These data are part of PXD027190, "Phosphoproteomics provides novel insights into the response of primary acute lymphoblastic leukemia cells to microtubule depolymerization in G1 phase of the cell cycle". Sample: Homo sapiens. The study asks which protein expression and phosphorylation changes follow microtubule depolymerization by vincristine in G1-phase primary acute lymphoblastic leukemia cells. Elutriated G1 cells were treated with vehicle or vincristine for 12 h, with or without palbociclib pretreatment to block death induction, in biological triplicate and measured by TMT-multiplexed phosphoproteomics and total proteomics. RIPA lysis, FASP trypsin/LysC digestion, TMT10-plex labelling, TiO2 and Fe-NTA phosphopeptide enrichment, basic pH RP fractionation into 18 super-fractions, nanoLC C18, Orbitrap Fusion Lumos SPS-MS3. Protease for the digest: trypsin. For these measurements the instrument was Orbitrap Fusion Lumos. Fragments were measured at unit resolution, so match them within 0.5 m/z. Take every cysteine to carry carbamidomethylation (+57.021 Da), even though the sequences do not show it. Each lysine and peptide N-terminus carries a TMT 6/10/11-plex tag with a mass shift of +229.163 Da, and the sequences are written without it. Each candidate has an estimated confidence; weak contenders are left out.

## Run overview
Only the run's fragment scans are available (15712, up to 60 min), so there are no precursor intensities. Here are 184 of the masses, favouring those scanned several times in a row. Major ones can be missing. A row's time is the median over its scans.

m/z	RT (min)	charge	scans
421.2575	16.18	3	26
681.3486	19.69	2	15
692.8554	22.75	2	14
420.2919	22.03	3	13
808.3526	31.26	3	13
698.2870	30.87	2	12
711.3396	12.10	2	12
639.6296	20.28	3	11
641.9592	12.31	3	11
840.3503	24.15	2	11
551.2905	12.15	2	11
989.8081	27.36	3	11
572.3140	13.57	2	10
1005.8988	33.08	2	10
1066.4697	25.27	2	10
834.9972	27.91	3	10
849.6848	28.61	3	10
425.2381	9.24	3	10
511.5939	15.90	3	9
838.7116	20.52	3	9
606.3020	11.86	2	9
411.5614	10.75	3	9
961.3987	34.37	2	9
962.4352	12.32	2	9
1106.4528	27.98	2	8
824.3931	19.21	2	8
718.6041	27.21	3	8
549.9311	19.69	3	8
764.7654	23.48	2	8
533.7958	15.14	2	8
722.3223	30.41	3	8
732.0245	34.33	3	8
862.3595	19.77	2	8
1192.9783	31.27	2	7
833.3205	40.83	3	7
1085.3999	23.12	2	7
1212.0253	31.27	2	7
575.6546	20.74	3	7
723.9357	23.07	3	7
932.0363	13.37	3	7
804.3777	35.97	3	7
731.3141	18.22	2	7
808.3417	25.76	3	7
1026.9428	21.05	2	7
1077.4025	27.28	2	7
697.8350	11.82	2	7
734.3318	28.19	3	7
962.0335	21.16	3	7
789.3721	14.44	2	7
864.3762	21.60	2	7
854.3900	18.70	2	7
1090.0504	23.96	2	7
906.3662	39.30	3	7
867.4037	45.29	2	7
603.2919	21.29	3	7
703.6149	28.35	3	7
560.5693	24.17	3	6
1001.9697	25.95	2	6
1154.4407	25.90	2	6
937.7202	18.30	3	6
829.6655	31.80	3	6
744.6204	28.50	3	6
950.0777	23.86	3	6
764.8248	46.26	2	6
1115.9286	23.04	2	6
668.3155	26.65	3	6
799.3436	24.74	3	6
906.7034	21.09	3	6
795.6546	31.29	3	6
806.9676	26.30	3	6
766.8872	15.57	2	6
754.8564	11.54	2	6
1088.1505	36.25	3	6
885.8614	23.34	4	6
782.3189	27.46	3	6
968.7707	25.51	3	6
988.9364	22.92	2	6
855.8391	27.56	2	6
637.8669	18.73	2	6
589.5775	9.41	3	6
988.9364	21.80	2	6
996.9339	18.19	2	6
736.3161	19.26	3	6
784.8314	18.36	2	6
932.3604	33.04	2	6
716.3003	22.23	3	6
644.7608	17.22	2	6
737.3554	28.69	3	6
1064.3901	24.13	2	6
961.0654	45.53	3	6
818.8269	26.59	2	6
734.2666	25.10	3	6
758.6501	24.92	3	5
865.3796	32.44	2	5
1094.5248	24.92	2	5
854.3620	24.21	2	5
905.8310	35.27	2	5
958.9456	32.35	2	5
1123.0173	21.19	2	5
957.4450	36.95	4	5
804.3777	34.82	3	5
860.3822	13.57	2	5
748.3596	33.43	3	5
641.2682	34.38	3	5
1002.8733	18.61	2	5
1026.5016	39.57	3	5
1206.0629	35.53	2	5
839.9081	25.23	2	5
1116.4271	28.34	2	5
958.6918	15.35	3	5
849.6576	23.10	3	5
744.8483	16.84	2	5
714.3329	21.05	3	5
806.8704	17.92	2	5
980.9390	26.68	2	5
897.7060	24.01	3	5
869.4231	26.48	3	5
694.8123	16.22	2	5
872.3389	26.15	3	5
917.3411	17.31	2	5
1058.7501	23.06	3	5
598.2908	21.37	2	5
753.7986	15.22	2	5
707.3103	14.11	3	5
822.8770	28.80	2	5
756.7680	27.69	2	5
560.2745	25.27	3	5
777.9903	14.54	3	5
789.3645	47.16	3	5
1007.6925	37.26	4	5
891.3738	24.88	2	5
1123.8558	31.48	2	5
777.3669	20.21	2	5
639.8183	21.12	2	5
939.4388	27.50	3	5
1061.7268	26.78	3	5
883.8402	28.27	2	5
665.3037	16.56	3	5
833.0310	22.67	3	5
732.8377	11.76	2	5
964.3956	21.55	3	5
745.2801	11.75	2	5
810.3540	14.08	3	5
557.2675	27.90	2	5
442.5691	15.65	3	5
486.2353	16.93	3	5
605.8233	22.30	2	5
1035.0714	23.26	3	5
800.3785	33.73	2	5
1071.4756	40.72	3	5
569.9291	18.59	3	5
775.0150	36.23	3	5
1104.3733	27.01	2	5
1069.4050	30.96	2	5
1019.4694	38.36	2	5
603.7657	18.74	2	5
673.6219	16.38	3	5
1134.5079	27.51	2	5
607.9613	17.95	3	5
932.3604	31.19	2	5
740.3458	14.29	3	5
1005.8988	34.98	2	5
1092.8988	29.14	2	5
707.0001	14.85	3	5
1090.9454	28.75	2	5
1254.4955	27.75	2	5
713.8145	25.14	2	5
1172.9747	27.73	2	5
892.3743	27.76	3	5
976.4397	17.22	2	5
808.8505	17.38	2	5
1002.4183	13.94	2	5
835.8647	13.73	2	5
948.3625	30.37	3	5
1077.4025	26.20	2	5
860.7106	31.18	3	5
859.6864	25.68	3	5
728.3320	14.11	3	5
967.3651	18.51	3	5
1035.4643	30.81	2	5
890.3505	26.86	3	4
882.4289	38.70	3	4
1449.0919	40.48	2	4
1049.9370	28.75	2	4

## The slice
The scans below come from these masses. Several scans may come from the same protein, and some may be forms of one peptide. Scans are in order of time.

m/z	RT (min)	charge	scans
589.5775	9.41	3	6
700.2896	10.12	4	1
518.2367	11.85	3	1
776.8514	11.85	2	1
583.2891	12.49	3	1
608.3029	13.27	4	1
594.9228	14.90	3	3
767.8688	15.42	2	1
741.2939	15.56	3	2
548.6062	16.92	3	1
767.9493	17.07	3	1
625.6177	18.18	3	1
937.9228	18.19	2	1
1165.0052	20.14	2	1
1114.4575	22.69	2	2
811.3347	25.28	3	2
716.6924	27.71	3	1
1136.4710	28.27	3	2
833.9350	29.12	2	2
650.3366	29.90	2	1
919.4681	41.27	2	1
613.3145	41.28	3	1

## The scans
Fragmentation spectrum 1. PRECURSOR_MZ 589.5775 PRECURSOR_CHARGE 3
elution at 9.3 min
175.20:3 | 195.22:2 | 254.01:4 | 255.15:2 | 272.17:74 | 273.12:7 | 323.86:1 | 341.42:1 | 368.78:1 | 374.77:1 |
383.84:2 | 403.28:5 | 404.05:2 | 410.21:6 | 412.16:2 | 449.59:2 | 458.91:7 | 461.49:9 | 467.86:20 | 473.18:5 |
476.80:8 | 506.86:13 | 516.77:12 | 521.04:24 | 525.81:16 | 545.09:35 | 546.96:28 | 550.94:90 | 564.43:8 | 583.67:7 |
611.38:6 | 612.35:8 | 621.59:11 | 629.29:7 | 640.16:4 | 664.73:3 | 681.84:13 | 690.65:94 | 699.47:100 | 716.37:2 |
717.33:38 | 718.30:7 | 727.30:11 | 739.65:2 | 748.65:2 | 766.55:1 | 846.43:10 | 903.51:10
Peptide call: NEEDEGHSNSS(ph)PR
Assignment confidence: 98%
Peak assignments:
y1: 175.20
y2: 272.17
y8-H3PO4++: 412.16
y8++: 461.49
b2: 473.18
y9-H3PO4++: 476.80
y9-H2O++: 516.77
b7++: 521.04
y9++: 525.81
b8++: 564.43
b9-H2O++: 612.35
b9++: 621.59
y6-H3PO4: 629.29
y5: 640.16
b10++: 664.73
b11-H3PO4++: 699.47
b4: 717.33
b4 iso1: 718.30
y6: 727.30
b5: 846.43
b6: 903.51

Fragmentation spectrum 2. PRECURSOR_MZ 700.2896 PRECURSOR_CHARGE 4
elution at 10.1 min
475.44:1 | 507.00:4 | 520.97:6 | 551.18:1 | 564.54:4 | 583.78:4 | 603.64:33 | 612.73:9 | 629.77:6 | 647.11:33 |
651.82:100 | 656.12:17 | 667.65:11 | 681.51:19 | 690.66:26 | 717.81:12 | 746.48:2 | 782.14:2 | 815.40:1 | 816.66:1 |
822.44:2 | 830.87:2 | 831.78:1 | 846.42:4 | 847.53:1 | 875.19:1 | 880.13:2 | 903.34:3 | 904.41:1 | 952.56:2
Peptide call: NEEDEGHSNSS(ph)PRHS(ph)EAATAQR
Assignment confidence: 40%
Could also be: NEEDEGHSNS(ph)S(ph)PRHSEAATAQR [15%]; NEEDEGHS(ph)NSS(ph)PRHSEAATAQR [10%]; NEEDEGHSNS(ph)SPRHS(ph)EAATAQR [10%]
Peak assignments for the first candidate:
b7++: 520.97
b8++: 564.54
b13+++: 583.78
y11-H3PO4++ or y10++: 603.64
y17+++: 651.82
b10-H2O++: 656.12
b5: 846.42
b5 iso1: 847.53
b6: 903.34
b6 iso1: 904.41

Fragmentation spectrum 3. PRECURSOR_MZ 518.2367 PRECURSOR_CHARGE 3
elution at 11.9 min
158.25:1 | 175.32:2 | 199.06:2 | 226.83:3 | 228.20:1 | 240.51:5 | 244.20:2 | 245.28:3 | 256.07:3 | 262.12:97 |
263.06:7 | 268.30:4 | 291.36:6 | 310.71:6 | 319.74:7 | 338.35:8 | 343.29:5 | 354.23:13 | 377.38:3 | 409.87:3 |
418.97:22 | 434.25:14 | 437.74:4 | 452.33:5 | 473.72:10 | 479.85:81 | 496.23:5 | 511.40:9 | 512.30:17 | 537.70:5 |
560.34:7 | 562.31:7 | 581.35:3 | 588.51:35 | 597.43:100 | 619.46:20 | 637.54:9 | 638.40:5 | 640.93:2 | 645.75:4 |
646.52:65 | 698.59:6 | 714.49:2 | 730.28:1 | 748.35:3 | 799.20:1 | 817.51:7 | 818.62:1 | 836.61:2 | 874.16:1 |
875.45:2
Peptide call: LHTGS(ph)EGQGDSR
Assignment confidence: 99%
Peak assignments:
y2: 262.12
b3++: 291.36
b4++: 319.74
b1: 343.29
b5-H3PO4++: 354.23
b6-H3PO4++: 418.97
y4: 434.25
y9-H3PO4++: 437.74
a2: 452.33
b7++: 496.23
b8-H3PO4++: 511.40
p-H2O+++: 512.30
b8++: 560.34
y5: 562.31
b3: 581.35
b9++: 588.51
b10-H3PO4++: 597.43
y6: 619.46
b10-H2O++: 637.54
b10++: 646.52
y7: 748.35
b6-H3PO4: 836.61

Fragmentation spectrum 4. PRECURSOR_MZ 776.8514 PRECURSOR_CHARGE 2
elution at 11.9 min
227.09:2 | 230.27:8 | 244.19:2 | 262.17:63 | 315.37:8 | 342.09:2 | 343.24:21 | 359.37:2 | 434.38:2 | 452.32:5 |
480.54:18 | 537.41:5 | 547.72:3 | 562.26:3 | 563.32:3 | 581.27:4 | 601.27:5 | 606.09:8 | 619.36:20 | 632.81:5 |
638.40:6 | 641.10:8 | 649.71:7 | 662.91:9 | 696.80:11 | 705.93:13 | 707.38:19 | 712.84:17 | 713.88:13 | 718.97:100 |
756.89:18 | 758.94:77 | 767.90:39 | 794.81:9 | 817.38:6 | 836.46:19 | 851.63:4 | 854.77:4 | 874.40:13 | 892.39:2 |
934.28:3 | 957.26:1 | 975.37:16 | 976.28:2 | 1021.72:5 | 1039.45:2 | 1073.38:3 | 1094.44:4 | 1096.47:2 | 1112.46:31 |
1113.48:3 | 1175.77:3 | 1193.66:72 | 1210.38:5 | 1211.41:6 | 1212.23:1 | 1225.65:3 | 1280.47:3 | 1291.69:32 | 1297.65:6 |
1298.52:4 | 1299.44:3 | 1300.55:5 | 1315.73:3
The same neutral mass as scan 3, at another charge and at about the same time. Shared peaks include scan 3's b1, b3, y2, y4, y5 and y6.
Peptide call: LHTGS(ph)EGQGDSR
Assignment confidence: 90%
Could also be: LHTGSEGQGDS(ph)R [5%]
Peak assignments for the first candidate:
y2-H2O: 244.19
y2: 262.17
a1: 315.37
b1: 343.24
y4: 434.38
a2: 452.32
b2: 480.54
y10++: 537.41
y5: 562.26
b3-H2O: 563.32
b3: 581.27
y6-H2O: 601.27
y11++: 606.09
y6: 619.36
b4: 638.40
b11-H3PO4++: 641.10
b5-H3PO4: 707.38
p-H2O++: 767.90
y8-H3PO4: 817.38
b6-H3PO4: 836.46
y9-H3PO4: 874.40
y10-H3PO4: 975.37
y10-H3PO4 iso1: 976.28
b8-H3PO4: 1021.72
y10: 1073.38
y11-H3PO4: 1112.46
y11-H3PO4 iso1: 1113.48
b10-H3PO4: 1193.66
y11: 1210.38
b10: 1291.69

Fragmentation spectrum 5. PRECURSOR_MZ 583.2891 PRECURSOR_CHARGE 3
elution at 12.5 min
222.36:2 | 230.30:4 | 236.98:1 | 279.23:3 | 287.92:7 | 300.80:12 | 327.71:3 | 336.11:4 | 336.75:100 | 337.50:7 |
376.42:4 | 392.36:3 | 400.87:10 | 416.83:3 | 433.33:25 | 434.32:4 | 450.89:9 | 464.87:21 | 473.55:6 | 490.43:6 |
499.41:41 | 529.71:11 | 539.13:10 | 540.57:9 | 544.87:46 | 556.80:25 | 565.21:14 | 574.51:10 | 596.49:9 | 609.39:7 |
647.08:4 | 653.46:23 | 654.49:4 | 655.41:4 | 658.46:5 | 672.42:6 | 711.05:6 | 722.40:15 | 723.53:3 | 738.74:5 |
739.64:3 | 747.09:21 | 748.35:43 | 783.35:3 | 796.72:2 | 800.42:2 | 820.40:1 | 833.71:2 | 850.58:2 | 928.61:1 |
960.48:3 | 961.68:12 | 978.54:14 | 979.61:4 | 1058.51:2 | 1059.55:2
Peptide call: GRGGDQQS(ph)GYGK
Assignment confidence: 99%
Peak assignments:
b4++: 279.23
b5++: 336.75
y1: 376.42
b6++: 400.87
y2: 433.33
y2 iso1: 434.32
b7++: 464.87
b8-H3PO4++: 499.41
y3 or y8++: 596.49
b10-H3PO4++: 609.39
y4 or y10++: 653.46
b5-NH3: 655.41
b10++: 658.46
b5: 672.42
y5-H3PO4 or y11-H2O++: 722.40
b6: 800.42
y5: 820.40
y6-H3PO4: 850.58
b7: 928.61
y7-H3PO4: 978.54
y7-H3PO4 iso1: 979.61
y7-NH3: 1059.55

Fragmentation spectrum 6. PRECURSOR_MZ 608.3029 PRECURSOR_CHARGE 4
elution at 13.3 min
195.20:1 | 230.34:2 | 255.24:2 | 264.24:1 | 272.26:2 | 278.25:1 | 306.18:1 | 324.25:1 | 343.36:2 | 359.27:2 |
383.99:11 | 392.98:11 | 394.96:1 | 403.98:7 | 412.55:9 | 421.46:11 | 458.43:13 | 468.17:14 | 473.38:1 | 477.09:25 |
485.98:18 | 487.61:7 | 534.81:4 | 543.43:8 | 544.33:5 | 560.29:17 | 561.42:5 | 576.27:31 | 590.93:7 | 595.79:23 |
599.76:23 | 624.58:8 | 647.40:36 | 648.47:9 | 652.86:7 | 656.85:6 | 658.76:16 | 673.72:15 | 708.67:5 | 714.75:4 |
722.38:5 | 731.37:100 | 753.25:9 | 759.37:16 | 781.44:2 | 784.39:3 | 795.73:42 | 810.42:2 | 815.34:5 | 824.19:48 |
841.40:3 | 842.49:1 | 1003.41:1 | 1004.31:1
Peptide call: IDASKNEEDEGHSNSSPR
Assignment confidence: 99%
Peak assignments:
y2: 272.26
y7++: 392.98
y8++: 421.46
b2: 458.43
y9-H2O++ or y9-NH3++: 477.09
y9++: 485.98
b5++: 487.61
y5: 560.29
y5 iso1: 561.42
b12+++: 595.79
y6: 647.40
y6 iso1: 648.47
y16+++: 658.76
b8++: 673.72
b9++: 731.37
y7: 784.39
b10++: 795.73
b11++: 824.19
y8: 841.40
y8 iso1: 842.49

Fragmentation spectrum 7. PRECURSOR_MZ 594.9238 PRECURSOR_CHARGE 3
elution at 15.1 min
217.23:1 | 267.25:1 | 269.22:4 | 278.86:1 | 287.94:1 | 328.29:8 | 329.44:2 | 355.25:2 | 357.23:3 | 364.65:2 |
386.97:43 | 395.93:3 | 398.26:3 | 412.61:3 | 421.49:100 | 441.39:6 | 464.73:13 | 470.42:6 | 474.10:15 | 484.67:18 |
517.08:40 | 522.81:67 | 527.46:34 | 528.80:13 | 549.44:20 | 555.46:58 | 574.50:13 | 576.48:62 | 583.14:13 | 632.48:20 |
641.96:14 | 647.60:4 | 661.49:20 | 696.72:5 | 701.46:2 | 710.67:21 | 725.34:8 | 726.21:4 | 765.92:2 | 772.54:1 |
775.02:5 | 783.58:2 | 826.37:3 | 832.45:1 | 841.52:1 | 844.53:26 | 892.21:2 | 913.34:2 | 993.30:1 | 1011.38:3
Peptide call: VARTDS(ph)PDMHEDT
Assignment confidence: 99%
Peak assignments:
b5++: 386.97
b6-H3PO4++: 421.49
b10-H3PO4+++: 441.39
b10+++: 474.10
b11+++: 517.08
b12-H3PO4+++: 522.81
b8-H3PO4++: 527.46
b12+++: 555.46
b8++: 576.48
y5: 632.48
b9++: 641.96
b10-H3PO4++: 661.49
b10-H2O++: 701.46
b10++: 710.67
b11++: 775.02
y7-H2O: 826.37
b6-H3PO4: 841.52
y7: 844.53
y8-H3PO4: 913.34
y8: 1011.38

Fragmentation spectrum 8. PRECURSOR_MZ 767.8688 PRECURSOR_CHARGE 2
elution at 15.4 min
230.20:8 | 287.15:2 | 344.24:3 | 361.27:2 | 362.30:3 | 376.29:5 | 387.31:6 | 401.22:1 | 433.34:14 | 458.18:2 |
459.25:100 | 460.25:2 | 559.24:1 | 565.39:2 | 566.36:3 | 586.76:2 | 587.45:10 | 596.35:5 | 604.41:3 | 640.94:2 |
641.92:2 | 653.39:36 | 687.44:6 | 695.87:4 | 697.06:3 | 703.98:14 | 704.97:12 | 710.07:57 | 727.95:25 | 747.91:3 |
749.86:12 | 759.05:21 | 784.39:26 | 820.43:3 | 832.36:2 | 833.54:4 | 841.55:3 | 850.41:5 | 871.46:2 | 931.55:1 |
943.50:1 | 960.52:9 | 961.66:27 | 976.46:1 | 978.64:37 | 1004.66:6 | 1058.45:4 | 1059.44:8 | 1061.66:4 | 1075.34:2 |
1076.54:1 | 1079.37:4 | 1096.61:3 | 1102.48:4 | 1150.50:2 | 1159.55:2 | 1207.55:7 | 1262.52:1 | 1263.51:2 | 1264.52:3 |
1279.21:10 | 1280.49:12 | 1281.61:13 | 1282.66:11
Compared with scan 5, the neutral mass is about 213.12 Da lighter. The peaks in common include scan 5's y1, y2 and y5. Moved by the same mass: scan 5's b5 to 459.25 (b3 here).
Peptide call: GGDQQS(ph)GYGK
Assignment confidence: 99%
Peak assignments:
b1: 287.15
b2: 344.24
y1: 376.29
y2: 433.34
b3: 459.25
b3 iso1: 460.25
b4 or y8-H2O++: 587.45
y3: 596.35
y4: 653.39
a5: 687.44
p-H2O++: 759.05
b6-H3PO4: 784.39
y5: 820.43
b7-H3PO4: 841.55
y6-H3PO4: 850.41
y7-H3PO4: 978.64
b8-H3PO4: 1004.66
y7-H2O: 1058.45
y7-NH3: 1059.44
b9-H3PO4: 1061.66
b8: 1102.48
y9-H3PO4: 1150.50
b9: 1159.55

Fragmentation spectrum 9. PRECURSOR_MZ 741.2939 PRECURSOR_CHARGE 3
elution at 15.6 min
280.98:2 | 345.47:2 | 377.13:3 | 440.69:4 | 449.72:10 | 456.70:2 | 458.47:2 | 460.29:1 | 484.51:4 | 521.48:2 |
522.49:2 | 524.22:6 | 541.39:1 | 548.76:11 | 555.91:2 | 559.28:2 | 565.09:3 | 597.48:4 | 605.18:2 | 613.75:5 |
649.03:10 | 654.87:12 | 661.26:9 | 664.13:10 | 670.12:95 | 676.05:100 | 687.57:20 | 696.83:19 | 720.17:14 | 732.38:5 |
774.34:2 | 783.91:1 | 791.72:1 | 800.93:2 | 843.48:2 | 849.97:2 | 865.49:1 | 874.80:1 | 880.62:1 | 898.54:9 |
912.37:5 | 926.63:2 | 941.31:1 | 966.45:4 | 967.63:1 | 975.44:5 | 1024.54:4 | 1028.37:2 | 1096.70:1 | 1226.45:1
Peptide call: DLTHSDS(ph)ESS(ph)LHM(ox)SDR
Assignment confidence: 85%
Could also be: DLTHSDS(ph)ES(ph)SLHM(ox)SDR [10%]
Peak assignments for the first candidate:
y3: 377.13
b6++: 449.72
b2: 458.47
b7-H3PO4++: 484.51
y4: 524.22
b8-H3PO4++: 548.76
y10-H3PO4++: 613.75
y5: 661.26
b10-H3PO4++: 676.05
y11++: 720.17
b11-H3PO4++: 732.38
b6: 898.54
b15-H3PO4++: 975.44
b15++: 1024.54
y8: 1028.37
y10-H3PO4: 1226.45

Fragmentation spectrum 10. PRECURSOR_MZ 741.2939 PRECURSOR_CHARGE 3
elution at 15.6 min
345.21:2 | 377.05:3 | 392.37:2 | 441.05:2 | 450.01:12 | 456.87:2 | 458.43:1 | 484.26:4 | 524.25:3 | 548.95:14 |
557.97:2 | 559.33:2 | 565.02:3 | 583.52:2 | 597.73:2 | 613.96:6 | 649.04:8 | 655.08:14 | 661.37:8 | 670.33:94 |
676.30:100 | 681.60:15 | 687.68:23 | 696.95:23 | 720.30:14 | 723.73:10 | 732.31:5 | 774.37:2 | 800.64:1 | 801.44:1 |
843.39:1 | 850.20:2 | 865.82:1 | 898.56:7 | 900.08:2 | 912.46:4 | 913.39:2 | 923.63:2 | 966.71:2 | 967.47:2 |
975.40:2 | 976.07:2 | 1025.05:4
The same precursor as scan 9 and at about the same time. Recurring here: scan 9's b6, b6++, y3, y4, y5 and y11++.
Peptide call: DLTHSDS(ph)ESS(ph)LHM(ox)SDR
Assignment confidence: 55%
Could also be: DLTHSDS(ph)ES(ph)SLHM(ox)SDR [30%]; DLTHSDSES(ph)S(ph)LHM(ox)SDR [10%]
Peak assignments for the first candidate:
y3: 377.05
b5++: 392.37
b6++: 450.01
b7-H3PO4++: 484.26
y4: 524.25
b8-H3PO4++: 548.95
b3: 559.33
b8++: 597.73
y10-H3PO4++: 613.96
y5: 661.37
y11++: 720.30
b11-H3PO4++: 732.31
y6: 774.37
y7-H3PO4: 843.39
b6: 898.56

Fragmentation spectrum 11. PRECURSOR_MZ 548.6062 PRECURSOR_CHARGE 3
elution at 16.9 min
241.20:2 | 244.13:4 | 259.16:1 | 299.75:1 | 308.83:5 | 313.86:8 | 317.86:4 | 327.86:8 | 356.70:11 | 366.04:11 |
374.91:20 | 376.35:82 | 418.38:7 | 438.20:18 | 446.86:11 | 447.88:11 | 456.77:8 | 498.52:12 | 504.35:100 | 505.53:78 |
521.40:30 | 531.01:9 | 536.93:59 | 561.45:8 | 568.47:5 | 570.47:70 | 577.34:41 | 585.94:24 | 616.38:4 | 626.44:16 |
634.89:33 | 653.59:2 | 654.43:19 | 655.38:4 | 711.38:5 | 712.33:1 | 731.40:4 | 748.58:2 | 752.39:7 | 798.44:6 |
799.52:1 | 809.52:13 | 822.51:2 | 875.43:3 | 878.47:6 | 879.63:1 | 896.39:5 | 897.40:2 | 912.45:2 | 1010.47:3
Peptide call: QNS(ph)LGSNEEK
Assignment confidence: 99%
Peak assignments:
y3++: 317.86
b5-H3PO4++: 356.70
y4++: 374.91
y1: 376.35
y5++: 418.38
y6-H2O++ or y6-NH3++: 438.20
y6++: 446.86
b7-H3PO4++: 456.77
b8-H3PO4++: 521.40
b8-H2O++: 561.45
b8++: 570.47
b9-H3PO4++: 585.94
y3-H2O: 616.38
b9++: 634.89
b4-H3PO4: 654.43
b4-H3PO4 iso1: 655.38
b5-H3PO4: 711.38
b5-H3PO4 iso1: 712.33
y4-NH3: 731.40
y4: 748.58
b4: 752.39
b6-H3PO4: 798.44
b6-H3PO4 iso1: 799.52
b5: 809.52
b6-H2O: 878.47
b6-H2O iso1: 879.63
b6: 896.39
b6 iso1: 897.40
b7-H3PO4: 912.45
b7: 1010.47

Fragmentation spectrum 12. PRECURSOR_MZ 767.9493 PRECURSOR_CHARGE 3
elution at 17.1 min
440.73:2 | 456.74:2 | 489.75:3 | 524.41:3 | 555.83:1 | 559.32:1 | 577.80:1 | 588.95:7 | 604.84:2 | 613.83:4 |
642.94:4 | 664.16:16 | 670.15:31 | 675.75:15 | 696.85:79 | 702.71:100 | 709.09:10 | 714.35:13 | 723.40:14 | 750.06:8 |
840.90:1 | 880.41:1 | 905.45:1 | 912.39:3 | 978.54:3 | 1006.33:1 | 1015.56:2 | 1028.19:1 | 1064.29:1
Peptide call: DLTHS(ph)DS(ph)ESS(ph)LHM(ox)SDR
Assignment confidence: 25%
Could also be: DLTHS(ph)DS(ph)ESSLHM(ox)S(ph)DR [15%]; DLTHS(ph)DS(ph)ES(ph)SLHM(ox)SDR [15%]; DLTHS(ph)DSES(ph)S(ph)LHM(ox)SDR [10%]
Peak assignments for the first candidate:
b6++: 489.75
b8-H3PO4++: 588.95
y10-H3PO4++: 613.83
b13+++: 642.94
b6: 978.54

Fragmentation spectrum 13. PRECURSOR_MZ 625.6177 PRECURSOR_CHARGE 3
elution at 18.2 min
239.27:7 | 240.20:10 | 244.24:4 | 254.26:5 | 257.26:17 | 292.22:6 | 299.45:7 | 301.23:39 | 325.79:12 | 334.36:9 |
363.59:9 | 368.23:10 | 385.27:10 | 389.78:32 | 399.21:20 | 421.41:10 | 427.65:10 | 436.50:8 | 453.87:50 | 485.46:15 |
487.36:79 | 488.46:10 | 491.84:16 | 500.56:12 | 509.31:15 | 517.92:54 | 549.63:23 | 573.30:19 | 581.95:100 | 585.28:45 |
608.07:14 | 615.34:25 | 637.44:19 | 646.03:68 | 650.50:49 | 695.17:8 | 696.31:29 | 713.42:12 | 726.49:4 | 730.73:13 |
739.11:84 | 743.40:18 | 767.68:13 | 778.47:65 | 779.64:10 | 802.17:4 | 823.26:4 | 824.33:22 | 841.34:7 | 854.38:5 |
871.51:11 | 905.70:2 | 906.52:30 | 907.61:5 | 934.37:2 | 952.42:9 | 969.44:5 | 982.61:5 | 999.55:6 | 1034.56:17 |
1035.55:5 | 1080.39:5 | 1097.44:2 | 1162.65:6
Peptide call: EQYQQQQQWGS(ph)R
Assignment confidence: 99%
Peak assignments:
y3-H3PO4: 301.23
b3++: 325.79
b4++: 389.78
y3: 399.21
y6++: 421.41
y7-H3PO4++: 436.50
b5++: 453.87
y7++: 485.46
b2: 487.36
b2 iso1: 488.46
y8-H3PO4++: 500.56
b6++: 517.92
y8++: 549.63
b7++: 581.95
y4: 585.28
y5-H3PO4: 615.34
b8++: 646.03
b3: 650.50
y10++: 695.17
y5-NH3: 696.31
y5: 713.42
b9++: 739.11
y6-H3PO4: 743.40
b10++: 767.68
b4: 778.47
b4 iso1: 779.64
b11-H3PO4++: 802.17
y6-NH3: 824.33
y6: 841.34
y7-H3PO4: 871.51
b5: 906.52
b5 iso1: 907.61
y7-NH3: 952.42
y7: 969.44
y8-H3PO4: 999.55
b6: 1034.56
b6 iso1: 1035.55
y8: 1097.44
b7: 1162.65

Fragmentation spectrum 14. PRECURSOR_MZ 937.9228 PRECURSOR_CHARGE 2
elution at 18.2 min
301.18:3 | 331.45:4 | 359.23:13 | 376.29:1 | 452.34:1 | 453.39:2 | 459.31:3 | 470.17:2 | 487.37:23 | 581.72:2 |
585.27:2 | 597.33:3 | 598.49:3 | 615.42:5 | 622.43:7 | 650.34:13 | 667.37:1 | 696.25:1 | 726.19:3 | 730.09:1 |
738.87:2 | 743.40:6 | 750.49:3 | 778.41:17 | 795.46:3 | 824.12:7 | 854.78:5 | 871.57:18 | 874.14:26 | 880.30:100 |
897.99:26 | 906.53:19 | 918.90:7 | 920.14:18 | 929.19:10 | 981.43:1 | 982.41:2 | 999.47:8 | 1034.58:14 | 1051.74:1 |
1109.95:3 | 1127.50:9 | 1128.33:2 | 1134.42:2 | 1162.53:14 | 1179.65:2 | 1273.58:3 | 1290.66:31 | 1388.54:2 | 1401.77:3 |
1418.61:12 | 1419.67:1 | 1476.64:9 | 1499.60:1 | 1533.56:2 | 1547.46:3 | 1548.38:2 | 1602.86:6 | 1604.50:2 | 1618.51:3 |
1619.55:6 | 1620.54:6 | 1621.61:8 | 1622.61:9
The same neutral mass as scan 13, at another charge and at about the same time. Shared peaks include that scan's b2, b3, b4, b5, b6, b7 and y4.
Peptide call: EQYQQQQQWGS(ph)R
Assignment confidence: 99%
Peak assignments:
y3-H3PO4: 301.18
b1: 359.23
a2: 459.31
b2-NH3: 470.17
b2: 487.37
y4: 585.27
y5-H3PO4: 615.42
a3: 622.43
b3: 650.34
y6-H3PO4: 743.40
a4: 750.49
b4: 778.41
y7-H3PO4: 871.57
b5: 906.53
p-H2O++: 929.19
y8-H3PO4: 999.47
b6: 1034.58
y9-H3PO4: 1127.50
y9-H3PO4 iso1: 1128.33
b7: 1162.53
b8-NH3: 1273.58
b8 or y10-H3PO4: 1290.66
y11-H3PO4: 1418.61
y11-H3PO4 iso1: 1419.67
b9: 1476.64
b11-H3PO4: 1602.86

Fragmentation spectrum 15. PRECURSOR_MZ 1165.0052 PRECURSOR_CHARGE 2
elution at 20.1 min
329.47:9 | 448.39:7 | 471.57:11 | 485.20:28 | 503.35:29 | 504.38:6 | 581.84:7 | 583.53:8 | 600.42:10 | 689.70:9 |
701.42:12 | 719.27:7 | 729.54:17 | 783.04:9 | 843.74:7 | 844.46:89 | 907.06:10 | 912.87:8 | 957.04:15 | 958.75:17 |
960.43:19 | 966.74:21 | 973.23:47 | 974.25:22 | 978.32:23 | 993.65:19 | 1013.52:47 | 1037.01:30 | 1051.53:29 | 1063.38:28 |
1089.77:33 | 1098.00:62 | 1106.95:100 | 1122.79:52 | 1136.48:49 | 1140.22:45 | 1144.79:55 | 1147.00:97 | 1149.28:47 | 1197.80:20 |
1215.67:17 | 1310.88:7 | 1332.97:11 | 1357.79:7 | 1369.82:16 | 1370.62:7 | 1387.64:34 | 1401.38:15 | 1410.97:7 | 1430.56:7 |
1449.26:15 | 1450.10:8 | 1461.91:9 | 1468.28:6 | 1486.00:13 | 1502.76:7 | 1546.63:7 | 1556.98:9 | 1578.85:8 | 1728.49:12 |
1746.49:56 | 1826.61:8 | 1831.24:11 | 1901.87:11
Peptide call: AVAEEDNGSIGEETDSS(ph)PGR
Assignment confidence: 55%
Could also be: AVAEEDNGS(ph)IGEETDSSPGR [20%]; AVAEEDNGSIGEET(ph)DSSPGR [15%]; AVAEEDNGSIGEETDS(ph)SPGR [10%]
Peak assignments for the first candidate:
y3: 329.47
y5-H3PO4: 485.20
b4: 600.42
y7-H3PO4 or a5: 701.42
b5: 729.54
b6: 844.46
b7: 958.75
b10: 1215.67
y14-H3PO4: 1387.64
b15: 1746.49

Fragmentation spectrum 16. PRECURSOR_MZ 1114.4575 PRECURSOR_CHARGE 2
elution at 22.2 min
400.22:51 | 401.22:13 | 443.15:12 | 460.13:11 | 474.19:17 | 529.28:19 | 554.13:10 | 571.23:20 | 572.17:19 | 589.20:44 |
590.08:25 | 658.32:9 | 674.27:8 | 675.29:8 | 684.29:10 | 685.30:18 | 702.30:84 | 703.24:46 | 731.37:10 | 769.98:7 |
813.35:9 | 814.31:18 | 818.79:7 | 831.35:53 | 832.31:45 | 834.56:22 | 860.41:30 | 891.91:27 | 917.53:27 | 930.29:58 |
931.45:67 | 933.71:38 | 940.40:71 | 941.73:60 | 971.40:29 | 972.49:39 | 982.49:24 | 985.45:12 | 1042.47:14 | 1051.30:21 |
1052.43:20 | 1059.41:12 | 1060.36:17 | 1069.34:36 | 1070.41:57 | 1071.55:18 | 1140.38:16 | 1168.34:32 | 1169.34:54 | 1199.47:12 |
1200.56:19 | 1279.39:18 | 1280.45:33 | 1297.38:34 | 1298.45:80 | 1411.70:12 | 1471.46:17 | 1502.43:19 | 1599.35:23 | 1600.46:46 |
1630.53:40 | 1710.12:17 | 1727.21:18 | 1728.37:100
Peptide call: unidentified

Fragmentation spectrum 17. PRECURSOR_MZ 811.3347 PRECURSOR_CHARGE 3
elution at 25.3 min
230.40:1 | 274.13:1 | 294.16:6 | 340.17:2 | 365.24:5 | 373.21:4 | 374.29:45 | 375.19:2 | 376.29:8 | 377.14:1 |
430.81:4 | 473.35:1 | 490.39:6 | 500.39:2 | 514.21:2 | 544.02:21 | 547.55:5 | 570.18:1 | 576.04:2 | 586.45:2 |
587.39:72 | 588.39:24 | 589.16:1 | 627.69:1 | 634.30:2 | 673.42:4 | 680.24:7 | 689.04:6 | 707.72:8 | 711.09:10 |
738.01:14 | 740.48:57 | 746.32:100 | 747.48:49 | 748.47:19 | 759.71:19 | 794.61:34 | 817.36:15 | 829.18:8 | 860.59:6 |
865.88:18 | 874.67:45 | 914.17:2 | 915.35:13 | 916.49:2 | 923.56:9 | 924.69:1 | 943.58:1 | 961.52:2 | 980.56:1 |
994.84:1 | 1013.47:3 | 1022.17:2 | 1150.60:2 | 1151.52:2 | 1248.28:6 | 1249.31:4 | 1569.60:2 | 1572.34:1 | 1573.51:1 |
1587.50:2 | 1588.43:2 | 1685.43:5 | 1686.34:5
Peptide call: SETSS(ph)NPS(ph)S(ph)PEICPNK
Assignment confidence: 80%
Could also be: SETS(ph)SNPS(ph)S(ph)PEICPNK [15%]
Peak assignments for the first candidate:
y3++: 294.16
y4++: 374.29
y1: 376.29
y1 iso1: 377.14
y5++: 430.81
y2: 490.39
y7++: 544.02
y3: 587.39
y3 iso1: 588.39
b10-H3PO4++: 673.42
y9++: 711.09
b11-H3PO4++: 738.01
y4: 747.48
y4 iso1: 748.47
y10++: 759.71
b12-H3PO4++: 794.61
b6-H3PO4: 817.36
y5: 860.59
b13-H3PO4++: 874.67
b6: 915.35
b6 iso1: 916.49
b13++: 923.56

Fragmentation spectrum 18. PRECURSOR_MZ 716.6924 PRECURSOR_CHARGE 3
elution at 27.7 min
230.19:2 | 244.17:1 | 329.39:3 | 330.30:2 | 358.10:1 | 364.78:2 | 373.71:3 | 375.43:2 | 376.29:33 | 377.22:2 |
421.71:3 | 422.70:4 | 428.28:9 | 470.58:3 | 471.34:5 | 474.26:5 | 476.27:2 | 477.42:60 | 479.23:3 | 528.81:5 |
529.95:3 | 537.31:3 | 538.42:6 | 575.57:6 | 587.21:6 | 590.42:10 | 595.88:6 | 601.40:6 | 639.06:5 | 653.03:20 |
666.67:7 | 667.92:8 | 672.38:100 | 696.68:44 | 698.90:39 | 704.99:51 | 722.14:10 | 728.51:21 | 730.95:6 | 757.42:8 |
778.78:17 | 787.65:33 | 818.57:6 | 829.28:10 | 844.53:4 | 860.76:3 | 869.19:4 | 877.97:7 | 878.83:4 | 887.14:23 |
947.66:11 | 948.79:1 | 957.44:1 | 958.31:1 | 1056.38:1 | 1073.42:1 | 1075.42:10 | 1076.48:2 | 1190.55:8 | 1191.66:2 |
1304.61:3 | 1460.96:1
Peptide call: VVFENEQDNSS(ph)LTK
Assignment confidence: 98%
Peak assignments:
b1: 329.39
y5-H3PO4++: 373.71
y1: 376.29
y1 iso1: 377.22
y5++: 422.70
b2: 428.28
y2: 477.42
y7++: 537.31
b7++: 538.42
b3: 575.57
y3: 590.42
b8++: 595.88
y8++: 601.40
b9++: 653.03
b10++: 696.68
b11-H3PO4++: 730.95
y4: 757.42
y11-H2O++ or y11-NH3++: 778.78
y11++ or b12-H3PO4++: 787.65
b5: 818.57
y5: 844.53
b13-H2O++: 877.97
b13++: 887.14
b6: 947.66
b6 iso1: 948.79
y7: 1073.42
b7: 1075.42
b7 iso1: 1076.48
b8: 1190.55
b8 iso1: 1191.66
b9: 1304.61

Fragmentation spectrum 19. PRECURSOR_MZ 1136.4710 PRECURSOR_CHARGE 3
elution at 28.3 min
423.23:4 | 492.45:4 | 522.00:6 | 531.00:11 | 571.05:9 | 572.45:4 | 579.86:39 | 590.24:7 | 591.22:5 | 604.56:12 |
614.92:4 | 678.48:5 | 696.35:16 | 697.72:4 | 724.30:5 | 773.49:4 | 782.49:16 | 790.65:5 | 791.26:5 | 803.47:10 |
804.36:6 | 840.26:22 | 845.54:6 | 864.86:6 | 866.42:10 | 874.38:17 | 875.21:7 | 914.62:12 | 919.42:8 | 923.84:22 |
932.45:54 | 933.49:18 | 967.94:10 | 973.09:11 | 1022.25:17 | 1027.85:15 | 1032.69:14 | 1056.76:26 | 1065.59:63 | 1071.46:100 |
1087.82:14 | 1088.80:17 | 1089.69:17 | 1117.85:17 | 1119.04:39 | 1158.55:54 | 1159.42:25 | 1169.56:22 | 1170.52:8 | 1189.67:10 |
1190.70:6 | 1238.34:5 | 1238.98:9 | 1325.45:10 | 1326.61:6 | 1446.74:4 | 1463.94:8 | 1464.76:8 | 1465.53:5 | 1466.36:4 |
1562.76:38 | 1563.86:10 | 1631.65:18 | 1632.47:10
Peptide call: none found

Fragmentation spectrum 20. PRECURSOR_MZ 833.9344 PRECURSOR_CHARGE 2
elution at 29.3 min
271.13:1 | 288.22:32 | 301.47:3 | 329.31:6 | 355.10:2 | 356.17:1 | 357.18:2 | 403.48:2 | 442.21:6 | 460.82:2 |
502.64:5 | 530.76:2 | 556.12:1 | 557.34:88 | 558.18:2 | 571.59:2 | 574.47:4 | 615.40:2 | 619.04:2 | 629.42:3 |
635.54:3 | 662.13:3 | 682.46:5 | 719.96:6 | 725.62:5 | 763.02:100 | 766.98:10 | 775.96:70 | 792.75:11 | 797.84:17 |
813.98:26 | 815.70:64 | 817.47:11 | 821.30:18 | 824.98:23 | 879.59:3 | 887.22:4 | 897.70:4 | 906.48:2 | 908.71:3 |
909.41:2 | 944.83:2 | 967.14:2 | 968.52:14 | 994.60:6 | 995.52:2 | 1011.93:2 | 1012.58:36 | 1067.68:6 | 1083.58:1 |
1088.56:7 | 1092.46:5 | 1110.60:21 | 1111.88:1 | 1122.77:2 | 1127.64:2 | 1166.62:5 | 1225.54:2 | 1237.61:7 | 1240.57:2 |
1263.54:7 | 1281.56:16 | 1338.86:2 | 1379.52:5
Peptide call: VIDPATATS(ph)VDLR
Assignment confidence: 70%
Could also be: VIDPAT(ph)ATSVDLR [20%]; VIDPATAT(ph)SVDLR [10%]
Peak assignments for the first candidate:
y2: 288.22
b1: 329.31
y3: 403.48
b2: 442.21
b3: 557.34
b3 iso1: 558.18
b5: 725.62
p-H2O++: 824.98
b7-H2O: 879.59
b7: 897.70
y10-H3PO4: 1012.58
b9-H3PO4: 1067.68
y10-H2O: 1092.46
y10: 1110.60
y11-H3PO4: 1127.64
b10-H3PO4: 1166.62
y11: 1225.54
y12-H3PO4: 1240.57
b11-H3PO4: 1281.56
b11: 1379.52

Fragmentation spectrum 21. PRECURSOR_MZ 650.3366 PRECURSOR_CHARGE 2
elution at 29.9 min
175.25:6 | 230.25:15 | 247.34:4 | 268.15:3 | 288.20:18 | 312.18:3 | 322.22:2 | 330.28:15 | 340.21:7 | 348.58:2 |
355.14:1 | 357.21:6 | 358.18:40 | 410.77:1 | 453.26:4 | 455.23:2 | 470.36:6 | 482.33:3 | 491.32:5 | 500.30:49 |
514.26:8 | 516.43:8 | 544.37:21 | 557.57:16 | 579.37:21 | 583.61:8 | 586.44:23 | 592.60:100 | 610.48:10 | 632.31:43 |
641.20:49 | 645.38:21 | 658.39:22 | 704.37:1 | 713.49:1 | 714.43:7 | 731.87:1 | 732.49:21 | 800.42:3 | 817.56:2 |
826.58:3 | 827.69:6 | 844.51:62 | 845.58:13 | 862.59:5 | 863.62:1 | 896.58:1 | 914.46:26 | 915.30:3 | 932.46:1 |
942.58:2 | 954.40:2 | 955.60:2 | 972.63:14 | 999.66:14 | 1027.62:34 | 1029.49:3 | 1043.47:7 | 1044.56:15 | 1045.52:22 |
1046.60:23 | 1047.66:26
Peptide call: QWTSLS(ph)LR
Assignment confidence: 99%
Peak assignments:
y1: 175.25
y2: 288.20
a1: 330.28
y3-H3PO4: 357.21
b1: 358.18
y3: 455.23
y4-H3PO4: 470.36
a2: 516.43
b2: 544.37
y5-H3PO4: 557.57
p-H2O++: 641.20
b3: 645.38
y6-H3PO4: 658.39
b4-H2O: 714.43
b4: 732.49
a5: 817.56
b5-H2O: 827.69
y7-H3PO4: 844.51
b6-H3PO4: 914.46
b6-H3PO4 iso1: 915.30
b7-H3PO4: 1027.62

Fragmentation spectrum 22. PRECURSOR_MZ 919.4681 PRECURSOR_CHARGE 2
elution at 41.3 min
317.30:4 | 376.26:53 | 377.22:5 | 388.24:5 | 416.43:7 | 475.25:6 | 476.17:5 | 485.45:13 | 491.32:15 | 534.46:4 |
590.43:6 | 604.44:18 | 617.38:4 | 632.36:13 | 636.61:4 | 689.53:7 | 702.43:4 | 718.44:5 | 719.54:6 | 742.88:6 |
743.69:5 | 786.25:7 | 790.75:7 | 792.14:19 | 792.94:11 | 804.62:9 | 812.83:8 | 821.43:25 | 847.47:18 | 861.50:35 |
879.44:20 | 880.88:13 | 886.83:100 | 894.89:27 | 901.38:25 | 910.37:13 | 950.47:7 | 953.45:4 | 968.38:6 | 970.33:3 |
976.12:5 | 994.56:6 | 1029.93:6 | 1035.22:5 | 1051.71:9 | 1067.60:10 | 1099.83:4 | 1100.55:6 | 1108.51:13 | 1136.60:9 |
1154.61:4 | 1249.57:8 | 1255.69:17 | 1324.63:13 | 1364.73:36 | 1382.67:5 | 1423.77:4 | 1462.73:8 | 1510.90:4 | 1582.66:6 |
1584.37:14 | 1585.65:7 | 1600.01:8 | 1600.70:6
Peptide call: SVS(ph)FGGFGWIDK
Assignment confidence: 95%
Peak assignments:
b1: 317.30
y1: 376.26
y1 iso1: 377.22
a2: 388.24
b2: 416.43
b3-H3PO4: 485.45
y2: 491.32
y3: 604.44
b4-H3PO4: 632.36
b5-H3PO4: 689.53
a4: 702.43
y5: 847.47
p-H2O++: 910.37
b8-H3PO4: 950.47
y6: 994.56
y7: 1051.71
y8: 1108.51
b9-H3PO4: 1136.60
b10-H3PO4: 1249.57
y9: 1255.69
y10-H3PO4: 1324.63
b11-H3PO4: 1364.73
y11-H3PO4: 1423.77
b11: 1462.73

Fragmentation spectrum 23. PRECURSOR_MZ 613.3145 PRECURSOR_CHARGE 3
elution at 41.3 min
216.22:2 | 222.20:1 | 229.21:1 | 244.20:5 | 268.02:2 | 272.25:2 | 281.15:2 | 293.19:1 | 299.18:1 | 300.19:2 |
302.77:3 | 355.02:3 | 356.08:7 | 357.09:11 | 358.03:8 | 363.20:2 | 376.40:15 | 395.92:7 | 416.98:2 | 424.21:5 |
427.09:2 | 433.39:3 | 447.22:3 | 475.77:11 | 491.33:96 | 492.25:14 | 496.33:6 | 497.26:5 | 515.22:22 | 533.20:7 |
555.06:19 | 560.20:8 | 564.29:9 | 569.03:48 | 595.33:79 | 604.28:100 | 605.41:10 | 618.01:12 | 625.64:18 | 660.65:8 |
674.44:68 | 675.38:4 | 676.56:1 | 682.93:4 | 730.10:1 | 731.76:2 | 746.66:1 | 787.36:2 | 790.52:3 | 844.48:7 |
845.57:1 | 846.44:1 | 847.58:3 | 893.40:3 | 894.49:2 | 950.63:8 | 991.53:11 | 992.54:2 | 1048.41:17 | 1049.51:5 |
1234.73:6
Same neutral mass as scan 22, at another charge and at about the same time. Recurring here: scan 22's y1, y2, y3 and y5.
Peptide call: SVS(ph)FGGFGWIDK
Assignment confidence: 80%
Could also be: S(ph)VSFGGFGWIDK [15%]
Peak assignments for the first candidate:
y3++: 302.77
y1: 376.40
y4++: 395.92
y5++: 424.21
b7-H3PO4++: 447.22
b8-H3PO4++: 475.77
y2: 491.33
y2 iso1: 492.25
b7++: 496.33
y8++: 555.06
b9-H3PO4++: 569.03
y3: 604.28
y3 iso1: 605.41
b9++: 618.01
b10-H3PO4++: 625.64
b10++: 674.44
b11-H3PO4++: 682.93
b5: 787.36
y4: 790.52
b6: 844.48
b6 iso1: 845.57
y5: 847.58
b7-H3PO4: 893.40
b7-H3PO4 iso1: 894.49
b8-H3PO4: 950.63
b7: 991.53
b7 iso1: 992.54
b8: 1048.41
b8 iso1: 1049.51
b9: 1234.73

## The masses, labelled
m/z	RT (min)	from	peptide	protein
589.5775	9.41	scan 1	NEEDEGHSNSS(ph)PR	HNRNPD
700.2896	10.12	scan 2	NEEDEGHSNSS(ph)PRHS(ph)EAATAQR (only a guess)	HNRNPD, if the peptide is right
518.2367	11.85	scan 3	LHTGS(ph)EGQGDSR	RAP1GAP2
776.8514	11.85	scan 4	LHTGS(ph)EGQGDSR (site uncertain)	RAP1GAP2
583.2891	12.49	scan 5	GRGGDQQS(ph)GYGK	a variant or close relative of HNRNPD
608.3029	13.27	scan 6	IDASKNEEDEGHSNSSPR	HNRNPD
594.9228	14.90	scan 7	VARTDS(ph)PDMHEDT	DDA1
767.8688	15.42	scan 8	GGDQQS(ph)GYGK	a variant or close relative of HNRNPD
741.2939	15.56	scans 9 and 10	DLTHSDS(ph)ESS(ph)LHM(ox)SDR (site uncertain)	STIM1
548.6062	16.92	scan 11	QNS(ph)LGSNEEK	WBP4
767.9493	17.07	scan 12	DLTHS(ph)DS(ph)ESS(ph)LHM(ox)SDR (only a guess)	STIM1, if the peptide is right
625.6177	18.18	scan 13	EQYQQQQQWGS(ph)R	HNRNPD
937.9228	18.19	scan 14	EQYQQQQQWGS(ph)R	HNRNPD
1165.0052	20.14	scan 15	AVAEEDNGSIGEETDSS(ph)PGR (site uncertain)	STIM1
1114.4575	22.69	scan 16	no label	-
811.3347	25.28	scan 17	SETSS(ph)NPS(ph)S(ph)PEICPNK (site uncertain)	RAP1GAP2
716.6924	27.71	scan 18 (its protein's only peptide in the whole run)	VVFENEQDNSS(ph)LTK	BLTP1 (rests on one peptide)
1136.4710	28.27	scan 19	no label	-
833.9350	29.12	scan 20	VIDPATATS(ph)VDLR (site uncertain)	CCT4
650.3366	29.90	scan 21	QWTSLS(ph)LR	LIMA1
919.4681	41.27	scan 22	SVS(ph)FGGFGWIDK	RAP1GAP2
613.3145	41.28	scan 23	SVS(ph)FGGFGWIDK (site uncertain)	RAP1GAP2

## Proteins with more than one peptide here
- Scans 1, 5, 6, 8, 13 and 14: 5 peptides of Heterogeneous nuclear ribonucleoprotein D0 (HNRNPD, Q14103) or of its close relatives. Scan 2 may belong here too.
- Scans 3, 4, 17, 22 and 23: 3 peptides of Rap1 GTPase-activating protein 2 (RAP1GAP2, Q684P5). These scans cover residues 7-18, 570-581 and 605-620 of its 730 residues.
- Scans 9, 10 and 15: 2 peptides of Stromal interaction molecule 1 (STIM1, Q13586). These scans cover residues 515-530 and 652-671 of its 685 residues. Scan 12 may belong here too.